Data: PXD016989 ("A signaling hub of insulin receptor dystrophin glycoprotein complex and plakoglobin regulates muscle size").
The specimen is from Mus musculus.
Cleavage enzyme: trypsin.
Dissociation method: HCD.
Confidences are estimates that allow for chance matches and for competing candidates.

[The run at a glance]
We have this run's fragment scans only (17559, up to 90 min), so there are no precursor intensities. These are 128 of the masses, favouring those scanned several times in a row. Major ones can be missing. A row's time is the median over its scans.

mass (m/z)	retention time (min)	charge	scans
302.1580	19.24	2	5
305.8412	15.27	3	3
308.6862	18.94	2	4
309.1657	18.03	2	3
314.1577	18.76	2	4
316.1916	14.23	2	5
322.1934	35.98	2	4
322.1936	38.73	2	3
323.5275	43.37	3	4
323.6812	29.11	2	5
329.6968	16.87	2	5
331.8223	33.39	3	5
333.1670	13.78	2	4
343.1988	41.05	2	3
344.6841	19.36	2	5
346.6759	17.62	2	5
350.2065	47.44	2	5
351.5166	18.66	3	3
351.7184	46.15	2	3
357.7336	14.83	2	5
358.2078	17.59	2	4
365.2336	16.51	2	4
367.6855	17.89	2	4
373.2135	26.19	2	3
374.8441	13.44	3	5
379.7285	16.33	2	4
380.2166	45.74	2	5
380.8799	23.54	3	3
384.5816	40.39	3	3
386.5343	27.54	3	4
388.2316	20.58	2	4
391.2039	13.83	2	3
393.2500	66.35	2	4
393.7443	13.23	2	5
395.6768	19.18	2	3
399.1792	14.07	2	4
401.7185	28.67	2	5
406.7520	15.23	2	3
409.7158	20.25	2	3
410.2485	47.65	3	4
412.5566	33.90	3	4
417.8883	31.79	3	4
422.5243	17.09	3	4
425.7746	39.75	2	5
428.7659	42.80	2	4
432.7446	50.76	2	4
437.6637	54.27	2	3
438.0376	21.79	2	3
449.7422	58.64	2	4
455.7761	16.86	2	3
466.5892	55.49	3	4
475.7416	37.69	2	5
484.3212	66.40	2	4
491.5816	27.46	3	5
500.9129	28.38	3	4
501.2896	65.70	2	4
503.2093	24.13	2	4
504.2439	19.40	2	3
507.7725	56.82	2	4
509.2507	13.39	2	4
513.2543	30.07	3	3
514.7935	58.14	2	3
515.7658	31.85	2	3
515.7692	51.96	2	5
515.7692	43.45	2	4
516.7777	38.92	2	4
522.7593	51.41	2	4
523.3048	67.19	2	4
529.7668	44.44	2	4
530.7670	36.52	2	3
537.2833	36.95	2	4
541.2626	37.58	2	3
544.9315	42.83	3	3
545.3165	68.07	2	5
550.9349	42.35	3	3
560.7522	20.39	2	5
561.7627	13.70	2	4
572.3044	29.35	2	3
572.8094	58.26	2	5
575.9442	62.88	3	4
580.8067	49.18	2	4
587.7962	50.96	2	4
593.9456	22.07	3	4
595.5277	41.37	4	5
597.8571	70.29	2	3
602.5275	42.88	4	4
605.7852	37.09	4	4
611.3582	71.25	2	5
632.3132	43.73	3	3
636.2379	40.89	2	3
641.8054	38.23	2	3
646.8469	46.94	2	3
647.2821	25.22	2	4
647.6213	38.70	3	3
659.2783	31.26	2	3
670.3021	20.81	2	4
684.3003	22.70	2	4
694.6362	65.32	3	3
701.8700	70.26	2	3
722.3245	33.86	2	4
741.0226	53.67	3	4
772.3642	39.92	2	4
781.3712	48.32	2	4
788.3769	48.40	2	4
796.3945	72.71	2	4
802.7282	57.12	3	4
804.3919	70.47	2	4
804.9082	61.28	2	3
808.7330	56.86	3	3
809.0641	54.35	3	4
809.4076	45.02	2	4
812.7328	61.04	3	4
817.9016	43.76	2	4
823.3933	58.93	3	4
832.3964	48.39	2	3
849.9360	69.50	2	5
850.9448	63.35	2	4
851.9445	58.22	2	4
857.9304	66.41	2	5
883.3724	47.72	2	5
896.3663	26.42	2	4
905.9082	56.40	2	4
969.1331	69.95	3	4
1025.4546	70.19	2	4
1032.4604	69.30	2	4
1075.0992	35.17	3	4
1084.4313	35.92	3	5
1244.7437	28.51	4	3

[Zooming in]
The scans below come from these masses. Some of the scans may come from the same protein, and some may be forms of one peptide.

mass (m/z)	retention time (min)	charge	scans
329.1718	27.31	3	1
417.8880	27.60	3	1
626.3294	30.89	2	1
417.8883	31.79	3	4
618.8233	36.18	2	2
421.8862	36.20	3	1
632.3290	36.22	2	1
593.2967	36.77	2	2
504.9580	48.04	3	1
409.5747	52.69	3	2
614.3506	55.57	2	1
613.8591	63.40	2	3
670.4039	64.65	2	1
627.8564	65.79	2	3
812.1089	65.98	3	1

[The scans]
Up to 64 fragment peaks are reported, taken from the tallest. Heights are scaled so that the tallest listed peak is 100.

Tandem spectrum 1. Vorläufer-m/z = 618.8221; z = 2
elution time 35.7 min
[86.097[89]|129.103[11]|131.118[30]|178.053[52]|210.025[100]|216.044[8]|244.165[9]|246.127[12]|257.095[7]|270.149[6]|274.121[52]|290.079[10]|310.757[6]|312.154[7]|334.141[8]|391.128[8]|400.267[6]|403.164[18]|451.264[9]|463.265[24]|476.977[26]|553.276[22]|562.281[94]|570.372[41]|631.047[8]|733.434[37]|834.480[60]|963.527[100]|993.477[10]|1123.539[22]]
Best match: IC[Carbamidomethyl]Q[Deamidated]TYGLRPK
Chance of being right: 99%
Close rivals: nothing close
From: Alpha-actinin-3 (Actn3, O88990)
Annotated peaks: 86.10 immonium L/I, 129.10 y1-H2O+, 244.17 y2+, 246.13 a2+, 274.12 b2+, 290.08 C[Carbamidomethyl]Q[Deamidated] internal, 391.13 C[Carbamidomethyl]Q[Deamidated]T internal, 400.27 y3+, 403.16 b3+, 553.28 y9-H2O++, 562.28 y9++, 570.37 y5+, 733.43 y6+, 834.48 y7+, 963.53 y8+, 993.48 b8+

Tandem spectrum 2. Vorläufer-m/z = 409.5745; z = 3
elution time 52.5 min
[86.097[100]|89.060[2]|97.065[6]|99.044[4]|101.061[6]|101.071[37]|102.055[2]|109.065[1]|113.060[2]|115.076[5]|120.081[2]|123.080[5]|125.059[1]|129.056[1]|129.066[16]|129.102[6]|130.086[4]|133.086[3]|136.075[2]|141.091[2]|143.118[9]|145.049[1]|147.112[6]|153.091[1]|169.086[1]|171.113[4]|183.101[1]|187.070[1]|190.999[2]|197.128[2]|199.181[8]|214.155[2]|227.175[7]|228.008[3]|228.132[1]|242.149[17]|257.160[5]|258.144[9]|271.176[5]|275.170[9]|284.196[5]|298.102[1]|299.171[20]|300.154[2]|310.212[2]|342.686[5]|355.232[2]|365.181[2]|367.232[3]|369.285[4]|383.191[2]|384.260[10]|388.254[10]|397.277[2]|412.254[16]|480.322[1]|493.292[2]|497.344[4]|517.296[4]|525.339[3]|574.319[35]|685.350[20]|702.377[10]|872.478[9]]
Best match: GAILGIQGEIQK
Chance of being right: 99%
Close rivals: nothing close
From: Alpha-actinin-3 (Actn3, O88990)
Annotated peaks: 86.10 immonium L/I, 101.07 a2+, 102.06 immonium E, 129.07 b2+, 129.10 y1-H2O+, 130.09 y1-NH3+, 143.12 LG-CO internal, 147.11 y1+, 171.11 LG internal, 187.07 GE internal, 199.18 IL-CO internal, 214.16 a3+, 227.18 IL internal, 242.15 b3+, 257.16 y2-H2O+, 258.14 y2-NH3+, 275.17 y2+, 284.20 ILG internal, 299.17 GIQ internal, 300.15 GEI internal, 342.69 y6-H2O++, 355.23 b4+, 384.26 a5+, 388.25 y3+, 397.28 ILGI internal, 412.25 b5+, 497.34 a6+, 517.30 y4+, 525.34 b6+, 574.32 y5+, 685.35 y6-NH3+, 702.38 y6+, 872.48 y8+

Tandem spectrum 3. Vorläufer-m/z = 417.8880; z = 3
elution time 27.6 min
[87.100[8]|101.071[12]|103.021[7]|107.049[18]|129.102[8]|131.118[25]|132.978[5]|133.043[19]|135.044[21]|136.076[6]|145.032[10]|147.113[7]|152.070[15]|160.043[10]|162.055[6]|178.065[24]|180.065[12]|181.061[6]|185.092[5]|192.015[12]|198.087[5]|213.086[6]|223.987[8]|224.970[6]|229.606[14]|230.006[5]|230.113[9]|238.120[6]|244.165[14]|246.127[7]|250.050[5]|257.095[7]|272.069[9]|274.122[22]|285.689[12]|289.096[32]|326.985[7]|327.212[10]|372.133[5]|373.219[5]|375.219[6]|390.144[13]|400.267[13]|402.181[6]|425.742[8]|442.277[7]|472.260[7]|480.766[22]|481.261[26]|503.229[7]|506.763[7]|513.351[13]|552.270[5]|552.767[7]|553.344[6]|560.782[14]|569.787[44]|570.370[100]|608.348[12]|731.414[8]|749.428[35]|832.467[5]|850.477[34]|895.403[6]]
Best match: no confident match

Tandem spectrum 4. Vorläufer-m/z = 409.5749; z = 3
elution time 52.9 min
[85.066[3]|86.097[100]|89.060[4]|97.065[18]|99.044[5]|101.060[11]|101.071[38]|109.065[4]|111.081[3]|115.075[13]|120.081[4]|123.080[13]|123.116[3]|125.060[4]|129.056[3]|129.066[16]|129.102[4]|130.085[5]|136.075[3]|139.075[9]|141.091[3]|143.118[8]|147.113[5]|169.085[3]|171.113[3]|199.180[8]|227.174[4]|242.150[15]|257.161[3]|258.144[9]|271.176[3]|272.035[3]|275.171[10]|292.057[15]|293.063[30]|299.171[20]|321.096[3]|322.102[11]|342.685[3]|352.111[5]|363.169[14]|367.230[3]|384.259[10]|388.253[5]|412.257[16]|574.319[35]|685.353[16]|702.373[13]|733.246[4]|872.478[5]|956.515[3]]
Same precursor as scan 2 and at about the same time. The peaks in common include scan 2's b3+, b5+, y1+, y2+, y3+, y5+, y6+ and y8+.
Best match: GAILGIQGEIQK
Chance of being right: 99%
Close rivals: nothing close
From: Alpha-actinin-3 (Actn3, O88990)
Annotated peaks: 86.10 immonium L/I, 101.07 a2+, 129.07 b2+, 129.10 y1-H2O+, 130.09 y1-NH3+, 143.12 LG-CO internal, 147.11 y1+, 171.11 LG internal, 199.18 IL-CO internal, 227.17 IL internal, 242.15 b3+, 257.16 y2-H2O+, 258.14 y2-NH3+, 275.17 y2+, 299.17 GIQ internal, 342.69 y6-H2O++, 384.26 a5+, 388.25 y3+, 412.26 b5+, 574.32 y5+, 685.35 y6-NH3+, 702.37 y6+, 872.48 y8+

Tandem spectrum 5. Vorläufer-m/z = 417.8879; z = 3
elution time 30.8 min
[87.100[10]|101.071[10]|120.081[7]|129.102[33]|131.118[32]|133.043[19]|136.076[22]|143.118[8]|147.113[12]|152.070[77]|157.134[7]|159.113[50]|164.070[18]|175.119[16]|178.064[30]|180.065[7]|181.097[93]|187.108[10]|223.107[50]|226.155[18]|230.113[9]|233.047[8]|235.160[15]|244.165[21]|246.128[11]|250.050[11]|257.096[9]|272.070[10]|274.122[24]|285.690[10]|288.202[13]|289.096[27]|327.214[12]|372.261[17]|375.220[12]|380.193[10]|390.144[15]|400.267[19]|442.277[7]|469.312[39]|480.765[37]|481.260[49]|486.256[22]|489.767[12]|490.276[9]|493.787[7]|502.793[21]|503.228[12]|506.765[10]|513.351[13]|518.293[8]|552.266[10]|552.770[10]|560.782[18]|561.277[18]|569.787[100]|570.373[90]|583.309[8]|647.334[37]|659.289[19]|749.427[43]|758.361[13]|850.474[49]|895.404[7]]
Best match: unidentified

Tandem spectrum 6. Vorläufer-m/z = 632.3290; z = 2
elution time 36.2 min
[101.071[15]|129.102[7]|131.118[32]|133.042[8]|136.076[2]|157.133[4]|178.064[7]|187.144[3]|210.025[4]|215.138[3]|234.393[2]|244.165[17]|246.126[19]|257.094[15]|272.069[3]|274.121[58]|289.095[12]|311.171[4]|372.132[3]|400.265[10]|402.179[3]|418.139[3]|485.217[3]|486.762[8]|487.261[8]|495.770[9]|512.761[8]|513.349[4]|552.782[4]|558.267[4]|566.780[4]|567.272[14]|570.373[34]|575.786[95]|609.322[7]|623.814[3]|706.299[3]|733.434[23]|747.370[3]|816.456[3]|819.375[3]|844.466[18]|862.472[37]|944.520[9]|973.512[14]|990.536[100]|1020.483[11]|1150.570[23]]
Relative to scan 1, the neutral mass is about 27.01 Da heavier. Recurring here: scan 1's b2+, y2+, y3+, y5+ and y6+. Shifted by that mass, divided by the ion's charge: scan 1's b8+ to 1020.48, y8+ to 990.54, y9++ to 575.79.
Best match: IC[Carbamidomethyl]QT[Formyl]YGLRPK
Chance of being right: 90%
Close rivals: nothing close
From: Alpha-actinin-3 (Actn3, O88990)
Annotated peaks: 101.07 immonium Q, 129.10 y1-H2O+, 133.04 immonium C(cam), 136.08 immonium Y, 244.17 y2+, 246.13 a2+, 274.12 b2+, 289.10 C[Carbamidomethyl]Q internal, 400.27 y3+, 402.18 b3+, 418.14 C[Carbamidomethyl]QT[Formyl] internal, 486.76 y8-H2O++, 487.26 y8-NH3++, 495.77 y8++, 513.35 y4+, 566.78 y9-H2O++, 567.27 y9-NH3++, 570.37 y5+, 575.79 y9++, 623.81 precursor-NH3++, 733.43 y6+, 844.47 y7-H2O+, 862.47 y7+, 973.51 y8-NH3+, 990.54 y8+, 1020.48 b8+, 1150.57 y9+

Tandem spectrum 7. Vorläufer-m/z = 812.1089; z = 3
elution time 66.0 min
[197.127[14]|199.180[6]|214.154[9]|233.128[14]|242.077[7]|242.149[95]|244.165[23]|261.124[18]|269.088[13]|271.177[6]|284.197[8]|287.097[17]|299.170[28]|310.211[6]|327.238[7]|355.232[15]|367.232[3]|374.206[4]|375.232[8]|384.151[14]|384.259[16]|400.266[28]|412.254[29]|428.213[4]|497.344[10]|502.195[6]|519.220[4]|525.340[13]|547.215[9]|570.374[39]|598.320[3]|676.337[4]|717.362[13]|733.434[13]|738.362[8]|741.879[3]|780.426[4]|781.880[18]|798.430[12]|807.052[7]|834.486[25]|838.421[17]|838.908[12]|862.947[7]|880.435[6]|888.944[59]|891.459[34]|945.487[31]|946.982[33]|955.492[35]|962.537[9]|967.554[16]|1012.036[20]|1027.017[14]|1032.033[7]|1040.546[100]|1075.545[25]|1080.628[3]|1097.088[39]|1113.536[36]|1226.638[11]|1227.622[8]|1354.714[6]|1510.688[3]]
Against scan 4, this peptide measures about 1207.60 Da heavier. The peaks in common include scan 4's b3+ and b5+. Moved by the same mass: scan 4's y1+ to 1354.71 (y11+ here).
Best match: GAILGIQGEIQKIC[Trioxidation]QTYGLRPK
Chance of being right: 90%
Close rivals: nothing close
From: Alpha-actinin-3 (Actn3, O88990)
Annotated peaks: 214.15 a3+, 242.15 b3+, 244.17 y2+, 284.20 ILG internal, 299.17 GIQ internal, 327.24 a4+, 355.23 b4+, 384.26 a5+, 400.27 y3+, 412.25 b5+, 428.21 IQGE internal, 497.34 a6+, 525.34 b6+, 570.37 y5+, 733.43 y6+, 798.43 y13++, 834.49 y7+, 862.95 y14++, 891.46 y15++, 946.98 y16-NH3++, 955.49 y16++, 962.54 y8+, 1012.04 y17++, 1032.03 y18-NH3++, 1040.55 y18++, 1097.09 y19++, 1113.54 y9+, 1354.71 y11+

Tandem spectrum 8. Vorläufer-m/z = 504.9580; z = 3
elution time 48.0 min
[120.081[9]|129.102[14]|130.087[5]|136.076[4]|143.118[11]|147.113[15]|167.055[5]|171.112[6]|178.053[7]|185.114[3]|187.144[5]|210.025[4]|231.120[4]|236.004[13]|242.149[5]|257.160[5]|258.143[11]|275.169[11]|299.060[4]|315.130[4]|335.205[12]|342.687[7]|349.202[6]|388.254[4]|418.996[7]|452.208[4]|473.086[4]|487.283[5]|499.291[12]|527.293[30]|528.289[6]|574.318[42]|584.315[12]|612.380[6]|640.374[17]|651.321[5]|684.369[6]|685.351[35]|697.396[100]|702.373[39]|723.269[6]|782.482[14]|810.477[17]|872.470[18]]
Best match: ERGAILGIQGEIQK picked at isotope +1
Chance of being right: 99%
Close rivals: nothing close
From: Alpha-actinin-3 (Actn3, O88990)
Annotated peaks: 129.10 y1-H2O+, 130.09 y1-NH3+, 143.12 LG-CO internal, 147.11 y1+, 171.11 LG internal, 242.15 IQ internal, 257.16 y2-H2O+, 258.14 y2-NH3+, 275.17 y2+, 315.13 QGE internal, 342.69 y6-H2O++, 349.20 b7++, 388.25 y3+, 499.29 y4-H2O+, 527.29 b5+, 574.32 y5+, 612.38 a6+, 640.37 b6+, 684.37 y6-H2O+, 685.35 y6-NH3+, 697.40 b7+, 702.37 y6+, 782.48 a8+, 810.48 b8+, 872.47 y8+

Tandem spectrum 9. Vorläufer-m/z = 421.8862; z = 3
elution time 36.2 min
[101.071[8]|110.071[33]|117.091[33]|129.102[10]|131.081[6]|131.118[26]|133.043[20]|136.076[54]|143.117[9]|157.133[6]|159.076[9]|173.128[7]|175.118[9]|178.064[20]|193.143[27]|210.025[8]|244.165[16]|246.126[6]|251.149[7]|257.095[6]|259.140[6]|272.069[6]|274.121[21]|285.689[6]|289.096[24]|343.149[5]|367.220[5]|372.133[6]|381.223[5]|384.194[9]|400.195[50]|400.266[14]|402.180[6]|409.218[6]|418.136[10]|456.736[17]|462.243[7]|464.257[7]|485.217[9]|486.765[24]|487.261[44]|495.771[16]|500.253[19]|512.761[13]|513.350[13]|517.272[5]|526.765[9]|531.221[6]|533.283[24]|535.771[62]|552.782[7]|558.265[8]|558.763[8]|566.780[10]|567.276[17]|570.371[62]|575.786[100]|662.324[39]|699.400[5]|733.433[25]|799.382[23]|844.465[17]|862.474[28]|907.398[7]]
Same neutral mass as scan 6, at another charge and at about the same time. The peaks in common include that scan's y2+, y3+, y4+, y5+, y6+, y7+, y8++ and y9++.
Best match: IC[Carbamidomethyl]QT[Formyl]YGLRPK
Chance of being right: 90%
Close rivals: nothing close
From: Alpha-actinin-3 (Actn3, O88990)
Annotated peaks: 101.07 immonium Q, 129.10 y1-H2O+, 133.04 immonium C(cam), 136.08 immonium Y, 244.17 y2+, 246.13 a2+, 274.12 b2+, 285.69 y5++, 289.10 C[Carbamidomethyl]Q internal, 367.22 y6++, 384.19 y9+++, 400.27 y3+, 402.18 b3+, 418.14 C[Carbamidomethyl]QT[Formyl] internal, 486.77 y8-H2O++, 487.26 y8-NH3++, 495.77 y8++, 513.35 y4+, 531.22 b4+, 566.78 y9-H2O++, 567.28 y9-NH3++, 570.37 y5+, 575.79 y9++, 733.43 y6+, 844.47 y7-H2O+, 862.47 y7+

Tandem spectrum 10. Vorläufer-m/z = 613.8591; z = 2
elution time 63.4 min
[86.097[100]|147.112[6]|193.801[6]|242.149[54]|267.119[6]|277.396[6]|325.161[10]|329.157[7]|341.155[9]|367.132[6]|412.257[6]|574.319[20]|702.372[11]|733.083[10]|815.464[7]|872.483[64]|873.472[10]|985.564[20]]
Same neutral mass as scan 4, in a different charge state, but 11 min later. Shared peaks include scan 4's b3+, b5+, y1+, y5+, y6+ and y8+.
Best match: GAILGIQGEIQK
Chance of being right: 99%
Close rivals: nothing close
From: Alpha-actinin-3 (Actn3, O88990)
Annotated peaks: 86.10 immonium L/I, 147.11 y1+, 242.15 b3+, 412.26 b5+, 574.32 y5+, 702.37 y6+, 815.46 y7+, 872.48 y8+, 985.56 y9+

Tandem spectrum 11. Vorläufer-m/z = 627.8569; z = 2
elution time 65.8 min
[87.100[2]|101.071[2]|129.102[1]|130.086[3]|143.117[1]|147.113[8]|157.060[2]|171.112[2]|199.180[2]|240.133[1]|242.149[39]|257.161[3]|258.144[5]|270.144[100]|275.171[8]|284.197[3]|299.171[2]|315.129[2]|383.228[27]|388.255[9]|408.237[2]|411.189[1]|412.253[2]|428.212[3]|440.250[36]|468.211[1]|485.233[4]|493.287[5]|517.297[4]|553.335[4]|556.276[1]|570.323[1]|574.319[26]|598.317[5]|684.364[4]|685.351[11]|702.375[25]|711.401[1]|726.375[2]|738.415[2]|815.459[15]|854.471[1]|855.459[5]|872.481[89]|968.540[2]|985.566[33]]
Relative to scan 10, this peptide measures about 28.00 Da heavier. Shared peaks include scan 10's y1+, y5+, y6+, y7+, y8+ and y9+. Shifted by that mass: scan 10's b3+ to 270.14, b5+ to 440.25.
Best match: [Formyl]-GAILGIQGEIQK
Chance of being right: 90%
Close rivals: nothing close
From: Alpha-actinin-3 (Actn3, O88990)
Annotated peaks: 101.07 immonium Q, 129.10 y1-H2O+, 130.09 y1-NH3+, 143.12 LG-CO internal, 147.11 y1+, 157.06 b2+, 171.11 LG internal, 242.15 a3+, 257.16 y2-H2O+, 258.14 y2-NH3+, 270.14 b3+, 275.17 y2+, 284.20 ILG internal, 299.17 GIQ internal, 315.13 QGE internal, 383.23 b4+, 388.26 y3+, 408.24 y7++, 412.25 a5+, 428.21 IQGE internal, 440.25 b5+, 493.29 y9++, 517.30 y4+, 553.34 b6+, 574.32 y5+, 684.36 y6-H2O+, 685.35 y6-NH3+, 702.38 y6+, 738.42 b8+, 815.46 y7+, 854.47 y8-H2O+, 855.46 y8-NH3+, 872.48 y8+, 968.54 y9-NH3+, 985.57 y9+

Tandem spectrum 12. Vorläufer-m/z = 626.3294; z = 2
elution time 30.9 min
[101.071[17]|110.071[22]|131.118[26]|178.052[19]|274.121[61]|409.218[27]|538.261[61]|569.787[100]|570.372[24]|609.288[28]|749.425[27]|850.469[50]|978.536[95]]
Best match: no peptide assigned

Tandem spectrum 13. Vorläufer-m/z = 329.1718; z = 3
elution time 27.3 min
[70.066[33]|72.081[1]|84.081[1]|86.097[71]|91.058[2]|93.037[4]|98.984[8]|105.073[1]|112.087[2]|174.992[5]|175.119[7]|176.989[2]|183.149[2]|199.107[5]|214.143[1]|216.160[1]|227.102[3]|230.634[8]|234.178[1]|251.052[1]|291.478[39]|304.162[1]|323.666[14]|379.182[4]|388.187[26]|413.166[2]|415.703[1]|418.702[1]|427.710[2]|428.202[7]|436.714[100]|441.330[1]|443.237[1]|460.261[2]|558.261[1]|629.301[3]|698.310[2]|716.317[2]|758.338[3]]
Best match: LPEADRER
Chance of being right: 99%
Close rivals: nothing close
From: Alpha-actinin-3 (Actn3, O88990)
Annotated peaks: 70.07 immonium P, 86.10 immonium L/I, 112.09 immonium R-NH3, 175.12 y1+, 183.15 a2+, 199.11 PE-CO internal, 227.10 PE internal, 230.63 y3++, 291.48 y7+++, 304.16 y2+, 323.67 y5++, 379.18 y6-H2O++, 388.19 y6++, 413.17 PEAD internal, 427.71 y7-H2O++, 428.20 y7-NH3++, 436.71 y7++, 443.24 y3-NH3+, 460.26 y3+, 558.26 y4-NH3+, 629.30 y5-NH3+, 698.31 PEADRE internal, 758.34 y6-NH3+

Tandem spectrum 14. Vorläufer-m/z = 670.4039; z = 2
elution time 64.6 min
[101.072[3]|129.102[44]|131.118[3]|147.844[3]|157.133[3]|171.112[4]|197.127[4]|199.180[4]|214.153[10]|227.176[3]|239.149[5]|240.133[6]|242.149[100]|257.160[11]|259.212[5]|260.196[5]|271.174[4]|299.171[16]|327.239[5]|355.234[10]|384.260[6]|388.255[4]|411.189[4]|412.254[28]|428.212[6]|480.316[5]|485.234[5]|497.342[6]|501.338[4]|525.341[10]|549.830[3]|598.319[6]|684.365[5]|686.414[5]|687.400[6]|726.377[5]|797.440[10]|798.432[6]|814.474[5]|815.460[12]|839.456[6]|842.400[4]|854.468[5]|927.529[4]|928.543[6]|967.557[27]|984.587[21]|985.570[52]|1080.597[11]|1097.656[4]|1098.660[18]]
Compared with scan 10, this peptide measures about 113.09 Da heavier. Recurring here: scan 10's b3+ and b5+. Shifted by that mass: scan 10's y1+ to 260.20 (y2+ here), y5+ to 687.40 (y6+ here), y6+ to 815.46 (y7+ here), y7+ to 928.54 (y8+ here), y8+ to 985.57 (y9+ here).
Best match: GAILGIQGEIQKI
Chance of being right: 99%
Close rivals: nothing close
From: Alpha-actinin-3 (Actn3, O88990)
Annotated peaks: 101.07 a2+, 171.11 LG internal, 199.18 IL-CO internal, 214.15 a3+, 227.18 IL internal, 242.15 b3+, 257.16 QK internal, 260.20 y2+, 299.17 GIQ internal, 327.24 a4+, 355.23 b4+, 384.26 a5+, 388.26 y3+, 412.25 b5+, 428.21 IQGE internal, 497.34 a6+, 501.34 y4+, 525.34 b6+, 549.83 y10++, 687.40 y6+, 797.44 y7-H2O+, 798.43 y7-NH3+, 815.46 y7+, 839.46 b9+, 928.54 y8+, 967.56 y9-H2O+, 985.57 y9+, 1080.60 b11+, 1098.66 y10+

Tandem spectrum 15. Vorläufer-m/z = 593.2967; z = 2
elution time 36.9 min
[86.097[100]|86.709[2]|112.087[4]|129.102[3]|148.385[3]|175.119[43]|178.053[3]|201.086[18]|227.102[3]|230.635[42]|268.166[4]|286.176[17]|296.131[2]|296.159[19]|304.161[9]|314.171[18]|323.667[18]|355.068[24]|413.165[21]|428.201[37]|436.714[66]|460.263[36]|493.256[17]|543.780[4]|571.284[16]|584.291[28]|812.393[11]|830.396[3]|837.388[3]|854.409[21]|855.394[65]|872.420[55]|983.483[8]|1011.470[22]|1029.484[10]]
Compared with scan 13, this peptide measures about 200.09 Da heavier. Recurring here: that scan's y1+, y2+, y3+, y5++ and y7++.
Best match: [Formyl]-ATLPEADRER
Chance of being right: 70%
Close rivals: AT[Formyl]LPEADRER 10%
The site of the modification is ambiguous.
From: Alpha-actinin-3 (Actn3, O88990)
Annotated peaks (top candidate): 86.10 immonium L/I, 112.09 immonium R-NH3, 175.12 y1+, 201.09 b2+, 227.10 PE internal, 286.18 a3+, 296.16 b3-H2O+, 304.16 y2+, 314.17 b3+, 323.67 y5++, 413.17 PEAD internal, 428.20 y7-NH3++, 436.71 y7++, 460.26 y3+, 493.26 y8++, 543.78 y9++, 584.29 precursor-H2O++, 854.41 y7-H2O+, 855.39 y7-NH3+, 872.42 y7+, 983.48 a9+, 1011.47 b9+

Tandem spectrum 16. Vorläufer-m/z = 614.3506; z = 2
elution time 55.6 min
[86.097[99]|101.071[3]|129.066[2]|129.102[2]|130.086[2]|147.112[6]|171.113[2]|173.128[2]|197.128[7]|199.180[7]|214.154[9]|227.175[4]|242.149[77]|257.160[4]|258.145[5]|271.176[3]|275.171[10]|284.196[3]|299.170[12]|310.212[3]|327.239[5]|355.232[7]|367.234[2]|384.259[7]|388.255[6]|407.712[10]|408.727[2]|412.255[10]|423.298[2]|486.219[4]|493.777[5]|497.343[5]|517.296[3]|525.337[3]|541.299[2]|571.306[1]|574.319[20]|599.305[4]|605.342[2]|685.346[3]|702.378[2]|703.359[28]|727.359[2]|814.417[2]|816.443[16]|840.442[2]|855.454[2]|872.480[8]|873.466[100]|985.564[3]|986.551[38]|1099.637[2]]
Compared with scan 10, the neutral mass is about 0.98 Da heavier. Recurring here: that scan's b3+, b5+, y1+ and y5+. Shifted by that mass: scan 10's y6+ to 703.36, y7+ to 816.44, y8+ to 873.47, y9+ to 986.55.
Best match: GAILGIQ[Deamidated]GEIQK
Chance of being right: 99%
Close rivals: nothing close
From: Alpha-actinin-3 (Actn3, O88990)
Annotated peaks: 86.10 immonium L/I, 101.07 a2+, 129.07 b2+, 129.10 y1-H2O+, 130.09 y1-NH3+, 147.11 y1+, 171.11 LG internal, 199.18 IL-CO internal, 214.15 a3+, 227.18 IL internal, 242.15 b3+, 257.16 y2-H2O+, 258.15 y2-NH3+, 275.17 y2+, 284.20 ILG internal, 327.24 a4+, 355.23 b4+, 384.26 a5+, 388.26 y3+, 408.73 y7++, 412.26 b5+, 493.78 y9++, 497.34 a6+, 517.30 y4+, 525.34 b6+, 574.32 y5+, 605.34 precursor-H2O++, 685.35 y6-H2O+, 703.36 y6+, 816.44 y7+, 840.44 b9+, 855.45 y8-H2O+, 873.47 y8+, 986.55 y9+, 1099.64 y10+

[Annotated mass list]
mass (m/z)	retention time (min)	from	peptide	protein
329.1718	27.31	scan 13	LPEADRER	Actn3
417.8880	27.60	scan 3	unlabelled	-
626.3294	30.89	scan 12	unlabelled	-
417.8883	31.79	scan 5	unlabelled	-
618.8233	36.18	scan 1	IC[Carbamidomethyl]Q[Deamidated]TYGLRPK	Actn3
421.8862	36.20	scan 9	IC[Carbamidomethyl]QT[Formyl]YGLRPK	Actn3
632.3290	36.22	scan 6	IC[Carbamidomethyl]QT[Formyl]YGLRPK	Actn3
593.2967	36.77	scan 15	[Formyl]-ATLPEADRER (site uncertain)	Actn3
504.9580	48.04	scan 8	ERGAILGIQGEIQK picked at isotope +1	Actn3
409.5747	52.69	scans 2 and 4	GAILGIQGEIQK	Actn3
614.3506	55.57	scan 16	GAILGIQ[Deamidated]GEIQK	Actn3
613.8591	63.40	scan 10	GAILGIQGEIQK	Actn3
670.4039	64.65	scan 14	GAILGIQGEIQKI	Actn3
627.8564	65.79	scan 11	[Formyl]-GAILGIQGEIQK	Actn3
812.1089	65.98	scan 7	GAILGIQGEIQKIC[Trioxidation]QTYGLRPK	Actn3

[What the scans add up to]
- Scans 1, 2, 4, 6, 7, 8, 9, 10, 11, 13, 14, 15 and 16: 7 peptides of Alpha-actinin-3 (Actn3, O88990). These scans cover residues 569-600 of its 900 residues.